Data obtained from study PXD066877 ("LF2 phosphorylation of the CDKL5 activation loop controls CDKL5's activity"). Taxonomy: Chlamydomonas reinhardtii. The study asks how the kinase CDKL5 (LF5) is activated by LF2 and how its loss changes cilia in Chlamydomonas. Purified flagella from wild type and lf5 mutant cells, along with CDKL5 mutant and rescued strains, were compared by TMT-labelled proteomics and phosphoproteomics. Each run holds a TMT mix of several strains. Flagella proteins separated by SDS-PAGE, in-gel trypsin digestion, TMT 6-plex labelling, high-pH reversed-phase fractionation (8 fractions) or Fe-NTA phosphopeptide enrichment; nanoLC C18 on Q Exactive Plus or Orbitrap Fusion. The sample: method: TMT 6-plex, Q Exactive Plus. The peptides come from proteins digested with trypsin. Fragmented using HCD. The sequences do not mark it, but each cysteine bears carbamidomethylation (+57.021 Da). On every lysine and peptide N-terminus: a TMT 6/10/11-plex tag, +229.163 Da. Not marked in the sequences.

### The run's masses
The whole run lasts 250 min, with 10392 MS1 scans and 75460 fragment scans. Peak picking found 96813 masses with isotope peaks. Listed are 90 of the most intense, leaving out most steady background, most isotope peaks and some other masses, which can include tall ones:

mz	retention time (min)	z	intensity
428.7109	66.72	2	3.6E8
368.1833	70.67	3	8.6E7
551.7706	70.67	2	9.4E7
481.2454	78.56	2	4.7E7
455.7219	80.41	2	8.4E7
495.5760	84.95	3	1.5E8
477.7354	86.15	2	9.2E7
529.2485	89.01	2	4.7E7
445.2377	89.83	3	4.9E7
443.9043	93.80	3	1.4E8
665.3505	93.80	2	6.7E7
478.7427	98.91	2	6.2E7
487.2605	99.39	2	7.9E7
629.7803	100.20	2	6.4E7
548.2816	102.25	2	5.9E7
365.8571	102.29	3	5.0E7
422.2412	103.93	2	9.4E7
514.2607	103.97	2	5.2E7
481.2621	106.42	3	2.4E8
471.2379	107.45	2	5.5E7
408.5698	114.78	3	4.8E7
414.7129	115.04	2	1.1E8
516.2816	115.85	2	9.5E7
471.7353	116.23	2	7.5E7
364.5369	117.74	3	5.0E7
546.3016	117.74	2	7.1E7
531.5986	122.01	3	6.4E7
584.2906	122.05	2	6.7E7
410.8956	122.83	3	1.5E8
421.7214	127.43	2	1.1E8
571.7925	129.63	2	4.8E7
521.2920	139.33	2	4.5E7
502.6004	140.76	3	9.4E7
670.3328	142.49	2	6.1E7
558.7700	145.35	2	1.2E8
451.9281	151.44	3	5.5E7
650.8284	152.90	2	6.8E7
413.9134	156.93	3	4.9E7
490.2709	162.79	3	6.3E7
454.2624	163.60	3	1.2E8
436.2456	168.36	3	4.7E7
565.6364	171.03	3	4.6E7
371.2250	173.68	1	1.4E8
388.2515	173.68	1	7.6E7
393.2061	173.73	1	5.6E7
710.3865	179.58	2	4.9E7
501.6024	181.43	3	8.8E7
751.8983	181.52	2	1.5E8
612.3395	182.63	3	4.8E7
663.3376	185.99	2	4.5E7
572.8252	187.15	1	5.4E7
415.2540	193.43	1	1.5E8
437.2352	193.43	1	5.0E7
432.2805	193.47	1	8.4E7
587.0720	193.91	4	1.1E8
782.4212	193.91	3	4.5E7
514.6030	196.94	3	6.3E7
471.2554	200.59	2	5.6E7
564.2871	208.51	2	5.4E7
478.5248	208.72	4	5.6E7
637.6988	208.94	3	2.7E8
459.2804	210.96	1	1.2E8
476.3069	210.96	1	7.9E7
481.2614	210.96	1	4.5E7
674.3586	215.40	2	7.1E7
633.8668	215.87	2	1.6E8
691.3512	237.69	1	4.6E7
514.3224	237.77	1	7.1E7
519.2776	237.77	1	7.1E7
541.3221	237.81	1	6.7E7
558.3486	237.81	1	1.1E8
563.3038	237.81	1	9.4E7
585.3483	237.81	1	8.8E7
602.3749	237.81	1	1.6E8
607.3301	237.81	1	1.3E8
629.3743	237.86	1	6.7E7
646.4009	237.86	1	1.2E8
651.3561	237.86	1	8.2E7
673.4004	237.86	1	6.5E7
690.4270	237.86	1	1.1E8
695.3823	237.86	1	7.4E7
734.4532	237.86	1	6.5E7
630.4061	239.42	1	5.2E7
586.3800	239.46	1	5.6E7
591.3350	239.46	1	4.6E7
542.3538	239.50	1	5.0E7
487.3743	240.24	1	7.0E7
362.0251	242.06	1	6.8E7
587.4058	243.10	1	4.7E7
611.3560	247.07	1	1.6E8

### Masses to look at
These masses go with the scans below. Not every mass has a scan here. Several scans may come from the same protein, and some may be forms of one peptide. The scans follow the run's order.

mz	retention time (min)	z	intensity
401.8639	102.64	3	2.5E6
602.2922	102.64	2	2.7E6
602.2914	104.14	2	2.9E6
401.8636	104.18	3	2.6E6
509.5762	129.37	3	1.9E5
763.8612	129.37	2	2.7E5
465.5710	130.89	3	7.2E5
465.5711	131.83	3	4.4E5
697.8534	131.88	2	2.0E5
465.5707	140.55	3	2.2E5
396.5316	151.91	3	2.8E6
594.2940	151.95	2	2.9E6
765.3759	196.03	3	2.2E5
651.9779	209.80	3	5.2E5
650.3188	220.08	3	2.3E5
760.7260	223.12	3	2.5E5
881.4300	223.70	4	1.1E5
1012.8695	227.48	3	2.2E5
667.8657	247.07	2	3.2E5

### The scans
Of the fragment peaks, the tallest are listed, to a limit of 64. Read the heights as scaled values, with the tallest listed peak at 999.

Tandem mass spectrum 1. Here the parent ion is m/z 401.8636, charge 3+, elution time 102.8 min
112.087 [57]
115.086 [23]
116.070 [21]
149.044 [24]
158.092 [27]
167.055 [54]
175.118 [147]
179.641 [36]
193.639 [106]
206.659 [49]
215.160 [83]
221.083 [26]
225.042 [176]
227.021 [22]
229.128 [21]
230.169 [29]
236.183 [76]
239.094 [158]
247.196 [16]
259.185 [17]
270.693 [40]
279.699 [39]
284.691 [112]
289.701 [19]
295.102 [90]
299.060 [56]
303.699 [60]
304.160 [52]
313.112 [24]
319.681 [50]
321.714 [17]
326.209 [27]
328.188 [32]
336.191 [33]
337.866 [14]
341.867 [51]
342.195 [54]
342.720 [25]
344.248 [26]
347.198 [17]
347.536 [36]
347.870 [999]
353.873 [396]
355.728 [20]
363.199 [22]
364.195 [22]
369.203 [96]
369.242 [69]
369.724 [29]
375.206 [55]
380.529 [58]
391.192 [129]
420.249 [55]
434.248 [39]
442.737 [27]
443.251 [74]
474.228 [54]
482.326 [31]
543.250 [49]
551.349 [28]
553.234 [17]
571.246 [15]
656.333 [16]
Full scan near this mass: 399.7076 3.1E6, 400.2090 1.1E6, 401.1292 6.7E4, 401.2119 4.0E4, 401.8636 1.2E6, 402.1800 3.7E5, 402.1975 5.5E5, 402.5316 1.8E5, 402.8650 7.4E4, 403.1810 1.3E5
Peptide matches: {"RLS(+79.97)M(+15.99)SER": 0.90}
From: EF-hand domain-containing protein (CHLRE_17g735750v5, A0A2K3CRD3)
Ions assigned:
y1: 175.12
y2: 304.16
y3: 391.19
b1²⁺: 193.64
y1-NH3: 158.09
y4-CH4SO: 474.23
b2-NH3: 482.33
b3-H3PO4²⁺: 284.69
precursor-H3PO4³⁺: 369.20
precursor-CH4SO³⁺: 380.53
immonium R-NH3: 112.09
tag ion: 230.17

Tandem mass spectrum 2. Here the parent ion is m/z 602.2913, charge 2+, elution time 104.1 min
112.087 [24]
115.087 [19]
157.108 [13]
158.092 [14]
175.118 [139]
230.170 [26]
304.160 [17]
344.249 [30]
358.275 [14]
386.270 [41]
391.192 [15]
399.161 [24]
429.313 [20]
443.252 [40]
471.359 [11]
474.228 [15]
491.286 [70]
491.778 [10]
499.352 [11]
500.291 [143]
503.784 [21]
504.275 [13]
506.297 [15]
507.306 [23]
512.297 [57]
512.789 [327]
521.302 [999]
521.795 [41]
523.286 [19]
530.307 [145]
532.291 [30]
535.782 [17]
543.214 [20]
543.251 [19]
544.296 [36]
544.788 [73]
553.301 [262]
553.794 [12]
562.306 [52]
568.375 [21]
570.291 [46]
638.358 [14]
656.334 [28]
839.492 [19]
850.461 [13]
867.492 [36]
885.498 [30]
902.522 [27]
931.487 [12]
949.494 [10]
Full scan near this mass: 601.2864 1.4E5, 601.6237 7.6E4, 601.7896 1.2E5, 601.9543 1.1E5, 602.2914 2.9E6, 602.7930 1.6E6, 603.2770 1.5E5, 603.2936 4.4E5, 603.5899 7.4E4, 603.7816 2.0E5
Same neutral mass as scan 1, in a different charge state. Recurring here: that scan's y1, y2 and y3.
Peptide matches: {"RLS(+79.97)M(+15.99)SER": 0.95}
From: EF-hand domain-containing protein (CHLRE_17g735750v5, A0A2K3CRD3)
Ions assigned:
y1: 175.12
y2: 304.16
y3: 391.19
b1: 386.27
b2: 499.35
y1-H2O: 157.11
y1-NH3: 158.09
y4-CH4SO: 474.23
b3-H3PO4: 568.38
b6-H3PO4: 931.49
a1: 358.28
a2: 471.36
a3: 638.36
precursor-H3PO4²⁺: 553.30
precursor-CH4SO²⁺: 570.29
immonium R-NH3: 112.09
tag ion: 230.17

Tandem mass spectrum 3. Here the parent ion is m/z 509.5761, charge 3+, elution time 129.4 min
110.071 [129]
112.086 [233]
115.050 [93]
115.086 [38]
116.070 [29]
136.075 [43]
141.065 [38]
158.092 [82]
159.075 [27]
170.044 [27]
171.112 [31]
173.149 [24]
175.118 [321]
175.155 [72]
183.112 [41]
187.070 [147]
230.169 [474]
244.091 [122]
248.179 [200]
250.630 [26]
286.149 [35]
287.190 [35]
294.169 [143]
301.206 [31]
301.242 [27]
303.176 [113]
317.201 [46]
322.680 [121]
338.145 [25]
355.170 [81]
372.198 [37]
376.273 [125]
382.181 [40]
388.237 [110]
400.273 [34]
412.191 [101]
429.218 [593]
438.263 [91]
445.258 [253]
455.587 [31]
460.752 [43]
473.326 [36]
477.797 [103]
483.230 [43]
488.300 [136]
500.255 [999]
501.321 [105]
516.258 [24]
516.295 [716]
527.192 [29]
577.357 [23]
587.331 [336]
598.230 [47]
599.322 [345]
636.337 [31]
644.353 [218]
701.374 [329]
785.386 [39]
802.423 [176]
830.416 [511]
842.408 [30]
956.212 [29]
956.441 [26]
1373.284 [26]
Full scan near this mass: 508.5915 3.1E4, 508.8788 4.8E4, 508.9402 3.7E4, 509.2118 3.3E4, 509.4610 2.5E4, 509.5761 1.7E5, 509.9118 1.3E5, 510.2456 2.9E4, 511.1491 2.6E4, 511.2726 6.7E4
Peptide matches: {"SAGAAGGEVAGS(+79.97)QR": 0.99}
From: EF-hand domain-containing protein (CHLRE_17g735750v5, A0A2K3CRD3)
Ions assigned:
y1: 175.12
y2: 303.18
y4: 527.19
y5: 598.23
b1: 317.20
b2: 388.24
b3: 445.26
b4: 516.30
b5: 587.33
b6: 644.35
b7: 701.37
b8: 830.42
y1-NH3: 158.09
y2-NH3: 286.15
y3-H3PO4: 372.20
y4-H3PO4: 429.22
y5-H3PO4: 500.26
y5-H3PO4²⁺: 250.63
y6-H3PO4: 599.32
y8-H3PO4: 785.39
y9-H3PO4: 842.41
a4: 488.30
a8: 802.42
int. GG: 115.05
int. GE-CO: 159.08
int. VA: 171.11
int. GE: 187.07
int. GGE: 244.09
immonium R-NH3: 112.09
tag ion: 230.17

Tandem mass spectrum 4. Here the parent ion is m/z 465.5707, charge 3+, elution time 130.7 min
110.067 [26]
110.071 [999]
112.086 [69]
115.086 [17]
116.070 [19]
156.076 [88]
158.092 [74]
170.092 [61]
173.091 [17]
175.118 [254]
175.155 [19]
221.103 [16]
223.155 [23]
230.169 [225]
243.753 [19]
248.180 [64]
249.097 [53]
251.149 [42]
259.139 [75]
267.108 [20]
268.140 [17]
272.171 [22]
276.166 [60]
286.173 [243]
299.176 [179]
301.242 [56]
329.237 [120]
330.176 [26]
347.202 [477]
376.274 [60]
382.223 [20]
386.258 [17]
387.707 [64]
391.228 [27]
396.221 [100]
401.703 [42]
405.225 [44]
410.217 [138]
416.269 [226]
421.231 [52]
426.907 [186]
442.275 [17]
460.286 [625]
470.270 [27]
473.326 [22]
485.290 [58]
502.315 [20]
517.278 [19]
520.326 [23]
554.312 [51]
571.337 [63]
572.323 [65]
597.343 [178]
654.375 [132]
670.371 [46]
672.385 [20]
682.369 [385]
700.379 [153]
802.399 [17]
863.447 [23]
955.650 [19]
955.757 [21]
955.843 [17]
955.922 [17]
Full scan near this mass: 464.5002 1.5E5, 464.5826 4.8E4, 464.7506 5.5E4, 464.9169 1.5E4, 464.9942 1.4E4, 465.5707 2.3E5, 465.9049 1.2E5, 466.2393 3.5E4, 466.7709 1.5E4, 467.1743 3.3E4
Peptide matches: {"VSS(+79.97)SQHLATR": 0.55, "VSSS(+79.97)QHLATR": 0.40}
Too few site-determining ions to place the modification firmly.
From: EF-hand domain-containing protein (CHLRE_17g735750v5, A0A2K3CRD3)
Ions assigned under the best match:
y1: 175.12
y2: 276.17
y3: 347.20
y4: 460.29
y5: 597.34
y5²⁺: 299.18
b1: 329.24
b2: 416.27
y1-NH3: 158.09
y2-NH3: 259.14
y3-NH3: 330.18
y4-H2O: 442.28
b3-H3PO4: 485.29
b4-H3PO4: 572.32
b5-H3PO4: 700.38
a1: 301.24
int. AT: 173.09
int. HL-CO: 223.16
int. HL: 251.15
int. LAT: 286.17
immonium H: 110.07
immonium R-NH3: 112.09
tag ion: 230.17

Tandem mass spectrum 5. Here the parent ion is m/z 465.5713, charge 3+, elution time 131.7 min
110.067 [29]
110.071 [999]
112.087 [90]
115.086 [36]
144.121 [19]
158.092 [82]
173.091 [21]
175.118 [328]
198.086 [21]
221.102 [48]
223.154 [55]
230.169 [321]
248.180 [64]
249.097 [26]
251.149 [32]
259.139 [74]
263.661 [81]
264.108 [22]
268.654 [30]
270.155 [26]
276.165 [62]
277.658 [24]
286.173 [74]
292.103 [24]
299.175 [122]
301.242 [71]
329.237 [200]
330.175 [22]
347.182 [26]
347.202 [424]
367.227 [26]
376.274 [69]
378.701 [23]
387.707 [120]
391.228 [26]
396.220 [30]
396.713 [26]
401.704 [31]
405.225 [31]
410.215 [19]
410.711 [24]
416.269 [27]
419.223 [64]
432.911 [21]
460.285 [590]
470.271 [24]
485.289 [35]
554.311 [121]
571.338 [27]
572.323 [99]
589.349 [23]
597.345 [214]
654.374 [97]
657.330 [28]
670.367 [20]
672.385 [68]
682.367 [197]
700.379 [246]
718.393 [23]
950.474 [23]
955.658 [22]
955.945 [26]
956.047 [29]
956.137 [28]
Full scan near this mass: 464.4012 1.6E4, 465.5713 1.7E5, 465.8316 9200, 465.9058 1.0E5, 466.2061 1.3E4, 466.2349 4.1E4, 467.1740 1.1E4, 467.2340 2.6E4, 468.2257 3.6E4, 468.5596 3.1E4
Peptide matches: {"VSS(+79.97)SQHLATR": 0.65, "VSSS(+79.97)QHLATR": 0.35}
Too few site-determining ions to place the modification firmly.
From: EF-hand domain-containing protein (CHLRE_17g735750v5, A0A2K3CRD3)
Ions assigned under the best match:
y1: 175.12
y2: 276.17
y3: 347.20
y4: 460.29
y5: 597.35
y5²⁺: 299.18
b1: 329.24
b2: 416.27
y1-NH3: 158.09
y2-NH3: 259.14
y3-NH3: 330.18
b3-H3PO4: 485.29
b4-H3PO4: 572.32
b5-H3PO4: 700.38
b6-H3PO4²⁺: 419.22
a1: 301.24
precursor-H3PO4³⁺: 432.91
int. AT: 173.09
int. HL-CO: 223.15
int. HL: 251.15
int. LAT: 286.17
immonium H: 110.07
immonium R-NH3: 112.09
tag ion: 230.17

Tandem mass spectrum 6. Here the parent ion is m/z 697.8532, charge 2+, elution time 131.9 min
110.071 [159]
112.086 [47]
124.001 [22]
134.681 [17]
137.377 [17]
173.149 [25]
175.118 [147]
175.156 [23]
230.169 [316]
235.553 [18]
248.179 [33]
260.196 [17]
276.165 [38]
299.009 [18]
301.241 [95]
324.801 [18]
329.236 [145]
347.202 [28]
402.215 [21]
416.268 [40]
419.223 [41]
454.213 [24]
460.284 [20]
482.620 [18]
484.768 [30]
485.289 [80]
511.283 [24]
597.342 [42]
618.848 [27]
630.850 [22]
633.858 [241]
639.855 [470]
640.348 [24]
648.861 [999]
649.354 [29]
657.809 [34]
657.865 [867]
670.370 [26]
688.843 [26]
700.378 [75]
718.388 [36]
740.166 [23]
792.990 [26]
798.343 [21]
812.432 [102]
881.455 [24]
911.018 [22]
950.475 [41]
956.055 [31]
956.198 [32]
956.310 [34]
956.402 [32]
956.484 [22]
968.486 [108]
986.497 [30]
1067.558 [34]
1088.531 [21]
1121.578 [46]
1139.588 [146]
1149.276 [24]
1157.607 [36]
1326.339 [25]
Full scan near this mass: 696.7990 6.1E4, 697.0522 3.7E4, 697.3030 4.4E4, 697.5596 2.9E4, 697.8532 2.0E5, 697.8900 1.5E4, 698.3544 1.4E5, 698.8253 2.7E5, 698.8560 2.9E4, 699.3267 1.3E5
Peptide matches: {"VSS(+79.97)SQHLATR": 0.98}
From: EF-hand domain-containing protein (CHLRE_17g735750v5, A0A2K3CRD3)
Ions assigned:
y1: 175.12
y2: 276.17
y3: 347.20
y4: 460.28
y5: 597.34
y7: 812.43
b1: 329.24
b2: 416.27
y8-H3PO4: 881.46
y9-H3PO4: 968.49
b3-H3PO4: 485.29
b5-H3PO4: 700.38
b6-H3PO4²⁺: 419.22
b8-H3PO4²⁺: 511.28
a1: 301.24
precursor-H3PO4²⁺: 648.86
precursor-H2O²⁺: 688.84
immonium H: 110.07
immonium R-NH3: 112.09
tag ion: 230.17

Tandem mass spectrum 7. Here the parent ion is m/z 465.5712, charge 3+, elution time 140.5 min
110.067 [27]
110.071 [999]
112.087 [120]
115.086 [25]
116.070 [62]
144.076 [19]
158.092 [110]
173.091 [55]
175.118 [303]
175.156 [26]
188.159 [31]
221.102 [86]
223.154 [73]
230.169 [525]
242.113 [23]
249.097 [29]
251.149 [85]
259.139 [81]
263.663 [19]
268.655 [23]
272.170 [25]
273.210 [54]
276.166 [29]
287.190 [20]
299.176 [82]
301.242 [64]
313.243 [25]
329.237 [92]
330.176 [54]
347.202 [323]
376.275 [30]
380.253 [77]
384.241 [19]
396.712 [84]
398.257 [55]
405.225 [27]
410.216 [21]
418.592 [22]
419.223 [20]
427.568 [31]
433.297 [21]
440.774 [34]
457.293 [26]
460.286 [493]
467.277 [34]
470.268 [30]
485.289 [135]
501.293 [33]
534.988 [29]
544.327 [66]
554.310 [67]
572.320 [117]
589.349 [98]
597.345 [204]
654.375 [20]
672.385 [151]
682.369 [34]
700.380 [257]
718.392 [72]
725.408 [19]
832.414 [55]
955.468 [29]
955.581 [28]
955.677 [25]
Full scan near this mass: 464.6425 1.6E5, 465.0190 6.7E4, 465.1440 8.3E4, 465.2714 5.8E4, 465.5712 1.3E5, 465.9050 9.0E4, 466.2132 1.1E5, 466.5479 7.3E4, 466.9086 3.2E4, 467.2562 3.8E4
The same neutral mass as scan 6, at another charge, but 9 min later. A modification may sit on another residue here, which would move the fragments between the two sites. Shared peaks include that scan's b1, y1, y2, y3, y4 and y5.
Peptide matches: {"VS(+79.97)SSQHLATR": 0.75, "VSS(+79.97)SQHLATR": 0.15, "VSSS(+79.97)QHLATR": 0.05}
Too few site-determining ions to place the modification firmly.
From: EF-hand domain-containing protein (CHLRE_17g735750v5, A0A2K3CRD3)
Ions assigned under the best match:
y1: 175.12
y2: 276.17
y3: 347.20
y4: 460.29
y5: 597.35
y5²⁺: 299.18
y6: 725.41
b1: 329.24
y1-NH3: 158.09
y2-NH3: 259.14
y3-NH3: 330.18
b2-H3PO4: 398.26
b3-H3PO4: 485.29
b4-H3PO4: 572.32
b5-H3PO4: 700.38
b6-H3PO4²⁺: 419.22
a1: 301.24
int. AT: 173.09
int. HL-CO: 223.15
int. HL: 251.15
immonium H: 110.07
immonium R-NH3: 112.09
tag ion: 230.17

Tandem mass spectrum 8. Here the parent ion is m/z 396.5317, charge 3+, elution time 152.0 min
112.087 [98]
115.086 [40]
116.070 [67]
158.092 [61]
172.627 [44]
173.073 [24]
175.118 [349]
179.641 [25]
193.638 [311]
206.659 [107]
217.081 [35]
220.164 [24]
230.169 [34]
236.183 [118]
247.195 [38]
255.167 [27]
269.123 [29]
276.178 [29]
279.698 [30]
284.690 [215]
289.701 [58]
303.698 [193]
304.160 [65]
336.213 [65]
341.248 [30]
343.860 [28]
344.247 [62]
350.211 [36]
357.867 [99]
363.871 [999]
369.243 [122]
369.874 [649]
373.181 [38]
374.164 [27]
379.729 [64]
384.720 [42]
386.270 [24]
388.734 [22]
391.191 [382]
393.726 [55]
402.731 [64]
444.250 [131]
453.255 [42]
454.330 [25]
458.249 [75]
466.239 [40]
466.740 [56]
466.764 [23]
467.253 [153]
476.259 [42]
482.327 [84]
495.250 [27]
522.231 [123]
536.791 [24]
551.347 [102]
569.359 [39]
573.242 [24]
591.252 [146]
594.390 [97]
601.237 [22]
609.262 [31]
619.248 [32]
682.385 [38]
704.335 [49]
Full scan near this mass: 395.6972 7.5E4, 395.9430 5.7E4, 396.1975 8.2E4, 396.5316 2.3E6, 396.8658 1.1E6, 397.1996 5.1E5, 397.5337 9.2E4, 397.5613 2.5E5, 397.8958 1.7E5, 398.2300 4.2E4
Relative to scan 2, the neutral mass is about 15.99 Da lighter. The peaks in common include that scan's b1, y1, y2 and y3.
Peptide matches: {"RLS(+79.97)MSER": 0.99}
From: EF-hand domain-containing protein (CHLRE_17g735750v5, A0A2K3CRD3)
Ions assigned:
y1: 175.12
y2: 304.16
y3: 391.19
y4: 522.23
b1: 386.27
b1²⁺: 193.64
y1-NH3: 158.09
y3-H2O: 373.18
y3-NH3: 374.16
y5-H3PO4: 591.25
y6-H3PO4: 704.34
b2-NH3: 482.33
b3-H3PO4²⁺: 284.69
b4-H3PO4²⁺: 350.21
b5-H3PO4²⁺: 393.73
b6-H3PO4²⁺: 458.25
precursor-H3PO4³⁺: 363.87
int. SE: 217.08
immonium R-NH3: 112.09
tag ion: 230.17

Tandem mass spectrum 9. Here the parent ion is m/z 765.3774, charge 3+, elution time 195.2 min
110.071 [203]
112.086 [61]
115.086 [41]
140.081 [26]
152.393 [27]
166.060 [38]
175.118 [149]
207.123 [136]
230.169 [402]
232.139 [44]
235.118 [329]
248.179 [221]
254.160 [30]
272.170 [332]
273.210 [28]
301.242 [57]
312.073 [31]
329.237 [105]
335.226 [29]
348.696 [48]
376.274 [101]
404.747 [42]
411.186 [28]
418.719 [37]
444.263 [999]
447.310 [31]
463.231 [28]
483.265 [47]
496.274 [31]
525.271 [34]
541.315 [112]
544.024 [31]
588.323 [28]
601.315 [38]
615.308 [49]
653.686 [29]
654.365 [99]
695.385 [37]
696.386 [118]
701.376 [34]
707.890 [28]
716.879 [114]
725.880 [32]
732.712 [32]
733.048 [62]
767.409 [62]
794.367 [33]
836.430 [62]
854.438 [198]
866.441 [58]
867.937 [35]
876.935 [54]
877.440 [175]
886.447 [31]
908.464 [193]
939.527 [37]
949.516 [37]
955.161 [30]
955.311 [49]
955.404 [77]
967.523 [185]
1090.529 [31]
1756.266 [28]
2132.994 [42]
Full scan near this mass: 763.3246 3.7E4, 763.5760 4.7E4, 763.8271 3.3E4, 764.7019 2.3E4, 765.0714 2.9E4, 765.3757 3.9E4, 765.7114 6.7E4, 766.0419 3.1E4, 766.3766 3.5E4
Peptide matches: {"VDPPESLPHSPDGAARS(+79.97)PR": 0.99}
From: EF-hand domain-containing protein (CHLRE_17g735750v5, A0A2K3CRD3)
Ions assigned:
y1: 175.12
y2: 272.17
y7: 794.37
b1: 329.24
b2: 444.26
b3: 541.32
b5: 767.41
b6: 854.44
b7: 967.52
b9²⁺: 601.32
y2-H2O: 254.16
y7-H3PO4: 696.39
y7-H3PO4²⁺: 348.70
y9-H3PO4: 908.46
y12-H3PO4²⁺: 615.31
y17-H3PO4²⁺: 876.94
b6-H2O: 836.43
b7-H2O: 949.52
a1: 301.24
a7: 939.53
precursor-H3PO4³⁺: 732.71
int. PH-CO: 207.12
int. PH: 235.12
int. PPES: 411.19
immonium H: 110.07
immonium R-NH3: 112.09
tag ion: 230.17
precursor-H3PO4³⁺ M+1: 733.05

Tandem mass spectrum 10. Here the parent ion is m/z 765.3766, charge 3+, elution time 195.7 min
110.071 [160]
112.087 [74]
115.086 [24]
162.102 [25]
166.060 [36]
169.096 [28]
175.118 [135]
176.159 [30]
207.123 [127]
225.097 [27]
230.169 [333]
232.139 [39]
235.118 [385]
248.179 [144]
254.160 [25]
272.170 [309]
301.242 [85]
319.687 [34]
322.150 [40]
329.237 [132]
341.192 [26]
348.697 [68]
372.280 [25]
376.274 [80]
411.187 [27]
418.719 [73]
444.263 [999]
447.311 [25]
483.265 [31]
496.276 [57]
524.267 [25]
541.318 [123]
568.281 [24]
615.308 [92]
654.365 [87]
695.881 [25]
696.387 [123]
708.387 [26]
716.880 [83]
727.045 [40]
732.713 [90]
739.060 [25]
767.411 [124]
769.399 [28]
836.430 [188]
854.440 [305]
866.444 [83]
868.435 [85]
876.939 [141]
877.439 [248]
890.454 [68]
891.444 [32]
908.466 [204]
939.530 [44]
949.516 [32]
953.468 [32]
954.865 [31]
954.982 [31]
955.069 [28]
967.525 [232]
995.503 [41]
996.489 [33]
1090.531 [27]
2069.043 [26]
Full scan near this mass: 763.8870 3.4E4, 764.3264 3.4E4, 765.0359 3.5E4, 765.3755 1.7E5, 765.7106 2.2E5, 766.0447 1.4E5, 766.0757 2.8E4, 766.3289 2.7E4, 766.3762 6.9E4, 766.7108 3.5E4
Same precursor as scan 9. Shared peaks include scan 9's b1, b2, b3, b5, b6, b7, y1 and y2.
Peptide matches: {"VDPPESLPHSPDGAARS(+79.97)PR": 0.99}
From: EF-hand domain-containing protein (CHLRE_17g735750v5, A0A2K3CRD3)
Ions assigned:
y1: 175.12
y2: 272.17
b1: 329.24
b2: 444.26
b3: 541.32
b5: 767.41
b6: 854.44
b7: 967.53
y2-H2O: 254.16
y3-H3PO4: 341.19
y7-H3PO4: 696.39
y7-H3PO4²⁺: 348.70
y9-H3PO4: 908.47
y10-H3PO4: 995.50
y12-H3PO4²⁺: 615.31
y17-H3PO4²⁺: 876.94
b6-H2O: 836.43
b7-H2O: 949.52
a1: 301.24
a7: 939.53
precursor-H3PO4³⁺: 732.71
int. PH-CO: 207.12
int. HS: 225.10
int. PH: 235.12
int. PHS: 322.15
int. PPES: 411.19
int. PPESL: 524.27
int. PDGAAR: 568.28
immonium H: 110.07
immonium R-NH3: 112.09
tag ion: 230.17
y17-H3PO4²⁺ M+1: 877.44

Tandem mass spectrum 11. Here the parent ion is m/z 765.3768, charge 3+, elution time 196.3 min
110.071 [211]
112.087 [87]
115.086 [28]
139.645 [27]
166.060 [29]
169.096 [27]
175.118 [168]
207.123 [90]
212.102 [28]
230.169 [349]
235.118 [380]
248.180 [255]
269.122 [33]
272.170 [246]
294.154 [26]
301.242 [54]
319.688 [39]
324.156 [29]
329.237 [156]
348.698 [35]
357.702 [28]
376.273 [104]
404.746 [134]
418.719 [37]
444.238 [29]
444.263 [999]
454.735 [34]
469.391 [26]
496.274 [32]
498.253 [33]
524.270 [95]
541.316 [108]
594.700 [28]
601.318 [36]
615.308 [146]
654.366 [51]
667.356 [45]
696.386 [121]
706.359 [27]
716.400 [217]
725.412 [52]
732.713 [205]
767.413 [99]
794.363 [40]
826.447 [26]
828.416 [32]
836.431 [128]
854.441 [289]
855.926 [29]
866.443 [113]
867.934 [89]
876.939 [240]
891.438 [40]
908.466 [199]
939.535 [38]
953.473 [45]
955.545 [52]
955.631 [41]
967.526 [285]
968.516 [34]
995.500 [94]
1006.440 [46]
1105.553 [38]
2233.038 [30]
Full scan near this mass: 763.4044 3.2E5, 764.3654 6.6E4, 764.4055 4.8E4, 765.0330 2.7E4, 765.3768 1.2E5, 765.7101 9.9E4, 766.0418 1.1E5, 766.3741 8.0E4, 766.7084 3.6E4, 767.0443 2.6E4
Same precursor as scan 10. The peaks in common include scan 10's b1, b2, b3, b5, b6, b7, y1 and y2.
Peptide matches: {"VDPPESLPHSPDGAARS(+79.97)PR": 0.99}
From: EF-hand domain-containing protein (CHLRE_17g735750v5, A0A2K3CRD3)
Ions assigned:
y1: 175.12
y2: 272.17
y7: 794.36
y9: 1006.44
b1: 329.24
b2: 444.26
b3: 541.32
b5: 767.41
b6: 854.44
b7: 967.53
b9²⁺: 601.32
y7-H3PO4: 696.39
y7-H3PO4²⁺: 348.70
y9-H3PO4: 908.47
y9-H3PO4²⁺: 454.74
y10-H3PO4: 995.50
y10-H3PO4²⁺: 498.25
y12-H3PO4²⁺: 615.31
y16-H3PO4²⁺: 828.42
y17-H3PO4²⁺: 876.94
b6-H2O: 836.43
a1: 301.24
a6: 826.45
a7: 939.54
precursor-H3PO4³⁺: 732.71
int. PH-CO: 207.12
int. PH: 235.12
int. PPE: 324.16
int. PPESL: 524.27
immonium H: 110.07
immonium R-NH3: 112.09
tag ion: 230.17

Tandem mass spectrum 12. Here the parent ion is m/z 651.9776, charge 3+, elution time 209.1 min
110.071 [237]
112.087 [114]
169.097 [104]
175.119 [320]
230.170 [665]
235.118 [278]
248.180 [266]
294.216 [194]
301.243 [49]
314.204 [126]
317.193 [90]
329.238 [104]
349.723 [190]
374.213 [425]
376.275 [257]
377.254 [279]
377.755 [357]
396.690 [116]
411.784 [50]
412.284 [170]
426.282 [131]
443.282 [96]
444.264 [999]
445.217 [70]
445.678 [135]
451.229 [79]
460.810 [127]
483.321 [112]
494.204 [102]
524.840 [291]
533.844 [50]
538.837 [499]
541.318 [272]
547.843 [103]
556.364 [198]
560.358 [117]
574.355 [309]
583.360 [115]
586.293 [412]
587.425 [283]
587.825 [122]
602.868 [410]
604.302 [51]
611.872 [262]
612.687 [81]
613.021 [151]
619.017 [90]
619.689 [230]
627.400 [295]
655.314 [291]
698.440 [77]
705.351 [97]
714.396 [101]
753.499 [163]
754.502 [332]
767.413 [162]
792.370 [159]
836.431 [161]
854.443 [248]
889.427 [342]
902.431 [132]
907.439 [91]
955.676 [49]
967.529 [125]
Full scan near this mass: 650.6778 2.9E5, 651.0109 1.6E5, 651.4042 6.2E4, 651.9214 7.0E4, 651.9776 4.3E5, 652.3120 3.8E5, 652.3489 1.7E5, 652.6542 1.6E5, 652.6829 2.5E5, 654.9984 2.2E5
Against scan 10, the neutral mass is about 340.20 Da lighter. The peaks in common include that scan's b1, b2, b3, b5, b6, b7 and y1.
Peptide matches: {"VDPPESLPHS(+79.97)PDGAAR": 0.99}
From: EF-hand domain-containing protein (CHLRE_17g735750v5, A0A2K3CRD3)
Ions assigned:
y1: 175.12
y3: 317.19
y4: 374.21
y6: 586.29
y8²⁺: 445.68
y9²⁺: 494.20
b1: 329.24
b2: 444.26
b3: 541.32
b5: 767.41
b6: 854.44
b7: 967.53
y7-H3PO4: 655.31
y8-H3PO4: 792.37
y8-H3PO4²⁺: 396.69
y9-H3PO4: 889.43
y9-H3PO4²⁺: 445.22
b6-H2O: 836.43
a1: 301.24
immonium H: 110.07
immonium R-NH3: 112.09
tag ion: 230.17

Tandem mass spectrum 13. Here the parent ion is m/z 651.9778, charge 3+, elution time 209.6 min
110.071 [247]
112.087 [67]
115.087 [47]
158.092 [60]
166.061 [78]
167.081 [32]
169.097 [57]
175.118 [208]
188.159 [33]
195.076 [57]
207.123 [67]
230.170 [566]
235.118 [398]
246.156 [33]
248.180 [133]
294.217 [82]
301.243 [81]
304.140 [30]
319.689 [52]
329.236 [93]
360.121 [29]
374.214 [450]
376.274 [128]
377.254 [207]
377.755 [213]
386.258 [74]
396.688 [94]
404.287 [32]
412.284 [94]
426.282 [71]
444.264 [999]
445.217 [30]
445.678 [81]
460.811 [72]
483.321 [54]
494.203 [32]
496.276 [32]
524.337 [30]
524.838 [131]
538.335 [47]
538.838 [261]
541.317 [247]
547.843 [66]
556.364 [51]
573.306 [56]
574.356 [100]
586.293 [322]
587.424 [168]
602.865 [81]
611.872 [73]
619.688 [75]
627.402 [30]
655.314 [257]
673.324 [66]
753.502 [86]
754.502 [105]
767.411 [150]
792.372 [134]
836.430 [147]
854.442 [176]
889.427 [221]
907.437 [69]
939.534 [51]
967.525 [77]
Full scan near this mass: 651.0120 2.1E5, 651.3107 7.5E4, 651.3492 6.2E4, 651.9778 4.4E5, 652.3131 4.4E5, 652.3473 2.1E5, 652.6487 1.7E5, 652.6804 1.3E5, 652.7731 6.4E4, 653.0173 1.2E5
Same precursor as scan 12. Recurring here: scan 12's b5, b6, b7, y1, y4, y6, y8²⁺ and y9²⁺.
Peptide matches: {"VDPPESLPHS(+79.97)PDGAAR": 0.99}
From: EF-hand domain-containing protein (CHLRE_17g735750v5, A0A2K3CRD3)
Ions assigned:
y1: 175.12
y2: 246.16
y4: 374.21
y6: 586.29
y8²⁺: 445.68
y9²⁺: 494.20
b1: 329.24
b2: 444.26
b3: 541.32
b5: 767.41
b6: 854.44
b7: 967.53
y1-NH3: 158.09
y7-H3PO4: 655.31
y8-H3PO4: 792.37
y8-H3PO4²⁺: 396.69
y9-H3PO4: 889.43
y9-H3PO4²⁺: 445.22
b6-H2O: 836.43
a1: 301.24
a7: 939.53
int. PH-CO: 207.12
int. PH: 235.12
immonium H: 110.07
immonium R-NH3: 112.09
tag ion: 230.17

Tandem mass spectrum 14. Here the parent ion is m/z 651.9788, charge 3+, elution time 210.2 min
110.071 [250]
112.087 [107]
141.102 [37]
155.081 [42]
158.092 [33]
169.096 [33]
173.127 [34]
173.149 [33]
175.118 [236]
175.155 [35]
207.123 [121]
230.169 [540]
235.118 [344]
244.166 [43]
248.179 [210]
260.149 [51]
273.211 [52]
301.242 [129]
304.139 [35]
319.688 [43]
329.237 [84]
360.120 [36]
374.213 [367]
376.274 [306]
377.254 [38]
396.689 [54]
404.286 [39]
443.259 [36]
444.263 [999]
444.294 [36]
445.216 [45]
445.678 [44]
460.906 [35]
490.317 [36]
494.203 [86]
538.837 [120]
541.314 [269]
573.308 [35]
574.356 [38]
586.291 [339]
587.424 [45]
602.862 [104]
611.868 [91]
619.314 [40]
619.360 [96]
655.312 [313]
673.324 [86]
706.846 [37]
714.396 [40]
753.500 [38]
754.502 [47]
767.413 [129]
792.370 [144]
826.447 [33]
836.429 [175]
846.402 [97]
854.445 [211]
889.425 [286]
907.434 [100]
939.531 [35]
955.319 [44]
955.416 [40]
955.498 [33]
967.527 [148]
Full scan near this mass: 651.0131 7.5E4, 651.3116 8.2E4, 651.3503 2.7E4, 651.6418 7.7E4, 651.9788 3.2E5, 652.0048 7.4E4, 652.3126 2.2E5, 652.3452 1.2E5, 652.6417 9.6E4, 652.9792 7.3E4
Same precursor as scan 13. The peaks in common include that scan's b5, b6, b7, y1, y4, y6, y8²⁺ and y9²⁺.
Peptide matches: {"VDPPESLPHS(+79.97)PDGAAR": 0.99}
From: EF-hand domain-containing protein (CHLRE_17g735750v5, A0A2K3CRD3)
Ions assigned:
y1: 175.12
y4: 374.21
y6: 586.29
y8²⁺: 445.68
y9²⁺: 494.20
b1: 329.24
b2: 444.26
b3: 541.31
b5: 767.41
b6: 854.45
b7: 967.53
y1-NH3: 158.09
y7-H3PO4: 655.31
y8-H3PO4: 792.37
y8-H3PO4²⁺: 396.69
y9-H3PO4: 889.43
y9-H3PO4²⁺: 445.22
y14-H3PO4²⁺: 706.85
b6-H2O: 836.43
a1: 301.24
a6: 826.45
a7: 939.53
precursor-H3PO4³⁺: 619.31
int. PH-CO: 207.12
int. PH: 235.12
immonium H: 110.07
immonium R-NH3: 112.09
tag ion: 230.17

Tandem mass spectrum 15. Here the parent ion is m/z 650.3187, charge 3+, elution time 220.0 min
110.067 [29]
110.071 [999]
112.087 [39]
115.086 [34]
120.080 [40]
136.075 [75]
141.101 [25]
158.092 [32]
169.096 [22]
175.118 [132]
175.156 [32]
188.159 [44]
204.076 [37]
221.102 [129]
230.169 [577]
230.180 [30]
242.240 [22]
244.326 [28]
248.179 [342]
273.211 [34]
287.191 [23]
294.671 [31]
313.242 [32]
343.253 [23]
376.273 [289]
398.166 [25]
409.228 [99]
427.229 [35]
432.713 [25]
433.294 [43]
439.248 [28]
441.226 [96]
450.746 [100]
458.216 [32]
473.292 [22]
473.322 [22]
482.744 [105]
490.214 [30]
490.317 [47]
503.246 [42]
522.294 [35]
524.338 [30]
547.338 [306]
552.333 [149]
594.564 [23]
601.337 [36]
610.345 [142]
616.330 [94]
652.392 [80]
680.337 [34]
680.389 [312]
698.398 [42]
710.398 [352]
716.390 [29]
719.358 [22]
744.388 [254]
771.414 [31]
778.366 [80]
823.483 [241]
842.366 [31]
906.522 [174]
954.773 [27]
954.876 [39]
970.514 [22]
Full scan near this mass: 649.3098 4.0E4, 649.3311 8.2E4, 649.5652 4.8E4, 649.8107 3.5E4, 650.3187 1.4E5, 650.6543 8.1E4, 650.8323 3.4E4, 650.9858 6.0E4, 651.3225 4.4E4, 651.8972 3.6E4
Peptide matches: {"M(+15.99)GS(+79.97)LQHM(+15.99)LYGNK": 0.99}
From: EF-hand domain-containing protein (CHLRE_17g735750v5, A0A2K3CRD3)
Ions assigned:
y1: 376.27
y2: 490.32
y3: 547.34
y4: 710.40
y5: 823.48
y6: 970.51
b5: 842.37
b6²⁺: 490.21
y2-NH3: 473.29
y6-CH4SO: 906.52
y11-NH3²⁺: 778.37
b3-H3PO4: 503.25
b4-H3PO4: 616.33
b5-H3PO4: 744.39
b6-H3PO4²⁺: 441.23
immonium H: 110.07
immonium Y: 136.08
tag ion: 230.17

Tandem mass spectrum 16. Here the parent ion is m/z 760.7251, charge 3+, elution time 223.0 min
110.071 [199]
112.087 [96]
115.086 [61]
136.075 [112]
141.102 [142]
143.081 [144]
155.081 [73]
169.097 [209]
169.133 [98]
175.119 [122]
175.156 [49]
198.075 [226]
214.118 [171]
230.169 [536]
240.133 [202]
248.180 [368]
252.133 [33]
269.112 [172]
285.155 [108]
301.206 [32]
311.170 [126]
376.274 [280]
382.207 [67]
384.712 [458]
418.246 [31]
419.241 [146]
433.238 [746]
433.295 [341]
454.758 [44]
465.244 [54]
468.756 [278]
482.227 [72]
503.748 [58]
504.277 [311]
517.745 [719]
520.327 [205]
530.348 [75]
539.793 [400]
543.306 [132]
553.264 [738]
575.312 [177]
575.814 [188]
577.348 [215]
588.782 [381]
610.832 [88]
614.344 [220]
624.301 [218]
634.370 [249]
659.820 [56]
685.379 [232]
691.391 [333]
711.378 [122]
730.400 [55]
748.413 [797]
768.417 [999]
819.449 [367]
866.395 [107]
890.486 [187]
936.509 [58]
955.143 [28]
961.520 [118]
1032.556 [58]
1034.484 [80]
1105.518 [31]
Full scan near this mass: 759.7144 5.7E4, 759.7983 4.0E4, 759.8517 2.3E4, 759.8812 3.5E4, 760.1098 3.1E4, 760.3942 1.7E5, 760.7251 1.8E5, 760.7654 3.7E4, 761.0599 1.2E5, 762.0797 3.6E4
Peptide matches: {"AGGGAAAT(+79.97)PAAAAAAAAGGGGSGK via the M+1 peak": 0.99}
From: EF-hand domain-containing protein (CHLRE_17g735750v5, A0A2K3CRD3)
Ions assigned:
y1: 376.27
y2: 433.30
y3: 520.33
y4: 577.35
y5: 634.37
y6: 691.39
y7: 748.41
y8: 819.45
y9: 890.49
y10: 961.52
y11: 1032.56
b1: 301.21
b5: 543.31
b6: 614.34
b7: 685.38
b8: 866.40
b10: 1034.48
b11: 1105.52
y7-H2O: 730.40
b8-H3PO4: 768.42
b10-H3PO4: 936.51
int. AAA: 214.12
int. PAA: 240.13
int. AAAA: 285.16
int. PAAA: 311.17
int. PAAAA: 382.21
tag ion: 230.17

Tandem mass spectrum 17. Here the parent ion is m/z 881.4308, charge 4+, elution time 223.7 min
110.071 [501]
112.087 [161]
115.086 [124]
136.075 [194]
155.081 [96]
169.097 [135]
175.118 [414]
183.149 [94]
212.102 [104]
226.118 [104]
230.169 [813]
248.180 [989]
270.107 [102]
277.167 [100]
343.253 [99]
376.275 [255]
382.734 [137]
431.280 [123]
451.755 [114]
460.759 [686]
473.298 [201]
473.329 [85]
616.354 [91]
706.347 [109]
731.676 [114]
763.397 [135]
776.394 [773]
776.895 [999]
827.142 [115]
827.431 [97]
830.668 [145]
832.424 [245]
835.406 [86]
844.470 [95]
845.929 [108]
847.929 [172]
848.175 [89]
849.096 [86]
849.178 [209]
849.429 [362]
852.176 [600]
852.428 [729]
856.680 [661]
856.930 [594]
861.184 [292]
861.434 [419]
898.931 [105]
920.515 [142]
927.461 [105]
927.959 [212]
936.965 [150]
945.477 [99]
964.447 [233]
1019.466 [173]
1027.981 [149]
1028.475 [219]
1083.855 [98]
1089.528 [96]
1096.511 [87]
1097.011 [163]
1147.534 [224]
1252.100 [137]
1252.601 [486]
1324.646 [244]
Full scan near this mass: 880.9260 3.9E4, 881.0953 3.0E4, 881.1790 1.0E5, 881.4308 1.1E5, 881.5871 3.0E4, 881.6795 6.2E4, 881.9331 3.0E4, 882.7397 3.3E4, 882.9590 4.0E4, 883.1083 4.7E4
Peptide matches: {"SRPPPSS(+79.97)PITHQMEDARPLYSSAGSGTAASR via the M+2 peak": 0.80, "SRPPPS(+79.97)SPITHQMEDARPLYSSAGSGTAASR via the M+2 peak": 0.10}
Too few site-determining ions to place the modification firmly.
From: EF-hand domain-containing protein (CHLRE_17g735750v5, A0A2K3CRD3)
Ions assigned under the best match:
y1: 175.12
y8: 706.35
y14: 1324.65
y16²⁺: 776.39
y20²⁺: 1027.98
y21²⁺: 1096.51
y24²⁺: 1252.10
b2: 473.30
b5²⁺: 382.73
b18²⁺: 1147.53
y20-NH3²⁺: 1019.47
b3-NH3²⁺: 277.17
b7-H3PO4: 920.52
b7-H3PO4²⁺: 460.76
b10-H3PO4²⁺: 616.35
immonium H: 110.07
immonium R-NH3: 112.09
immonium Y: 136.08
tag ion: 230.17
y16²⁺ M+1: 776.90
y20²⁺ M+1: 1028.48
y21²⁺ M+1: 1097.01
y24²⁺ M+1: 1252.60

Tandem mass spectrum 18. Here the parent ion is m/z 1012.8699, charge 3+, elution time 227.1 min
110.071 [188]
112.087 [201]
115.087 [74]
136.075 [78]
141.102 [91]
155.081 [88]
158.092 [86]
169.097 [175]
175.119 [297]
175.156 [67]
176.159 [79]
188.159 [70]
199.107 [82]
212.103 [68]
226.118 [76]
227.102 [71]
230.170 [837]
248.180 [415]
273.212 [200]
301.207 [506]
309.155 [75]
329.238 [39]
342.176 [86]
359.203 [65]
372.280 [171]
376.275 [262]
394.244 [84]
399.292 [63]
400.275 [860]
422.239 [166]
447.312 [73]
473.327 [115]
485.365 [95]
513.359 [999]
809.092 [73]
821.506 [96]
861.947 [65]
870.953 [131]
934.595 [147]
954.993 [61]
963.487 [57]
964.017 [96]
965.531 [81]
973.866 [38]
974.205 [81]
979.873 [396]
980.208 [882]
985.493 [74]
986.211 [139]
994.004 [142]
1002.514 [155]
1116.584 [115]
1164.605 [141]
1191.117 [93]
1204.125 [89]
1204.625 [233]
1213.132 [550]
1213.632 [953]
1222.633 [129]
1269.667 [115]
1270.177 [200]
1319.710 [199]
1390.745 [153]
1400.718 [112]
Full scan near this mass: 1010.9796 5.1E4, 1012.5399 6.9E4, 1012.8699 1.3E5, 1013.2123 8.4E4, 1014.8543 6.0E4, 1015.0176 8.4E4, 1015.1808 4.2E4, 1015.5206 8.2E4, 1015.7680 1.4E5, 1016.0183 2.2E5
Peptide matches: {"AVLPPGGLPPS(+79.97)PSRPGTGAVATGAATSPSR via the M+1 peak": 0.80, "AVLPPGGLPPSPS(+79.97)RPGTGAVATGAATSPSR via the M+1 peak": 0.05}
Too few site-determining ions to place the modification firmly.
From: EF-hand domain-containing protein (CHLRE_17g735750v5, A0A2K3CRD3)
Ions assigned under the best match:
y1: 175.12
y3: 359.20
y16: 1400.72
y19²⁺: 870.95
b1: 301.21
b2: 400.28
b3: 513.36
b7: 821.51
b8: 934.60
y1-NH3: 158.09
y3-NH3: 342.18
y19-H2O²⁺: 861.95
y22-H3PO4²⁺: 1002.51
y26-H3PO4²⁺: 1164.61
y27-H3PO4²⁺: 1213.13
y28-H3PO4²⁺: 1269.67
a1: 273.21
a2: 372.28
a3: 485.37
precursor-H3PO4³⁺: 979.87
int. PG: 155.08
int. PGG: 212.10
int. PPGG: 309.16
int. PPGGL: 422.24
immonium R-NH3: 112.09
tag ion: 230.17
precursor-H3PO4³⁺ M+1: 980.21
y27-H3PO4²⁺ M+1: 1213.63
y28-H3PO4²⁺ M+1: 1270.18

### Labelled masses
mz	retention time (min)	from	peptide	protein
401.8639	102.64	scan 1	RLS(+79.97)M(+15.99)SER	EF-hand domain-containing protein (A0A2K3CRD3)
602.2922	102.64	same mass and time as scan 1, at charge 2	RLS(+79.97)M(+15.99)SER	EF-hand domain-containing protein (A0A2K3CRD3)
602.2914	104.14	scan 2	RLS(+79.97)M(+15.99)SER	EF-hand domain-containing protein (A0A2K3CRD3)
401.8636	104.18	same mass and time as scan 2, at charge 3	RLS(+79.97)M(+15.99)SER	EF-hand domain-containing protein (A0A2K3CRD3)
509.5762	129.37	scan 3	SAGAAGGEVAGS(+79.97)QR	EF-hand domain-containing protein (A0A2K3CRD3)
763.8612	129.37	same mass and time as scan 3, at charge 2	SAGAAGGEVAGS(+79.97)QR	EF-hand domain-containing protein (A0A2K3CRD3)
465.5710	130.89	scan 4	VSS(+79.97)SQHLATR (site uncertain)	EF-hand domain-containing protein (A0A2K3CRD3)
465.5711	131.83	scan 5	VSS(+79.97)SQHLATR (site uncertain)	EF-hand domain-containing protein (A0A2K3CRD3)
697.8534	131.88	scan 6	VSS(+79.97)SQHLATR	EF-hand domain-containing protein (A0A2K3CRD3)
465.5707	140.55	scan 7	VS(+79.97)SSQHLATR (site uncertain)	EF-hand domain-containing protein (A0A2K3CRD3)
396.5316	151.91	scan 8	RLS(+79.97)MSER	EF-hand domain-containing protein (A0A2K3CRD3)
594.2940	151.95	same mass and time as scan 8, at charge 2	RLS(+79.97)MSER	EF-hand domain-containing protein (A0A2K3CRD3)
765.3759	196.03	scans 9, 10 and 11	VDPPESLPHSPDGAARS(+79.97)PR	EF-hand domain-containing protein (A0A2K3CRD3)
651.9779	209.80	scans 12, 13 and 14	VDPPESLPHS(+79.97)PDGAAR	EF-hand domain-containing protein (A0A2K3CRD3)
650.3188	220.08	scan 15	M(+15.99)GS(+79.97)LQHM(+15.99)LYGNK	EF-hand domain-containing protein (A0A2K3CRD3)
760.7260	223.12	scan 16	AGGGAAAT(+79.97)PAAAAAAAAGGGGSGK via the M+1 peak	EF-hand domain-containing protein (A0A2K3CRD3)
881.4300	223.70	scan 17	SRPPPSS(+79.97)PITHQMEDARPLYSSAGSGTAASR via the M+2 peak (site uncertain)	EF-hand domain-containing protein (A0A2K3CRD3)
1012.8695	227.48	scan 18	AVLPPGGLPPS(+79.97)PSRPGTGAVATGAATSPSR via the M+1 peak (site uncertain)	EF-hand domain-containing protein (A0A2K3CRD3)
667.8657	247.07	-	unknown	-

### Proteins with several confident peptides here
- Scans 1, 2, 3, 4, 5, 6, 7, 8, 9, 10, 11, 12, 13, 14, 15, 16, 17 and 18: 9 peptides of EF-hand domain-containing protein (CHLRE_17g735750v5, A0A2K3CRD3). These scans cover residues 76-104, 119-130, 184-207, 360-389, 422-452, 509-522 and 978-984 of its 984 residues.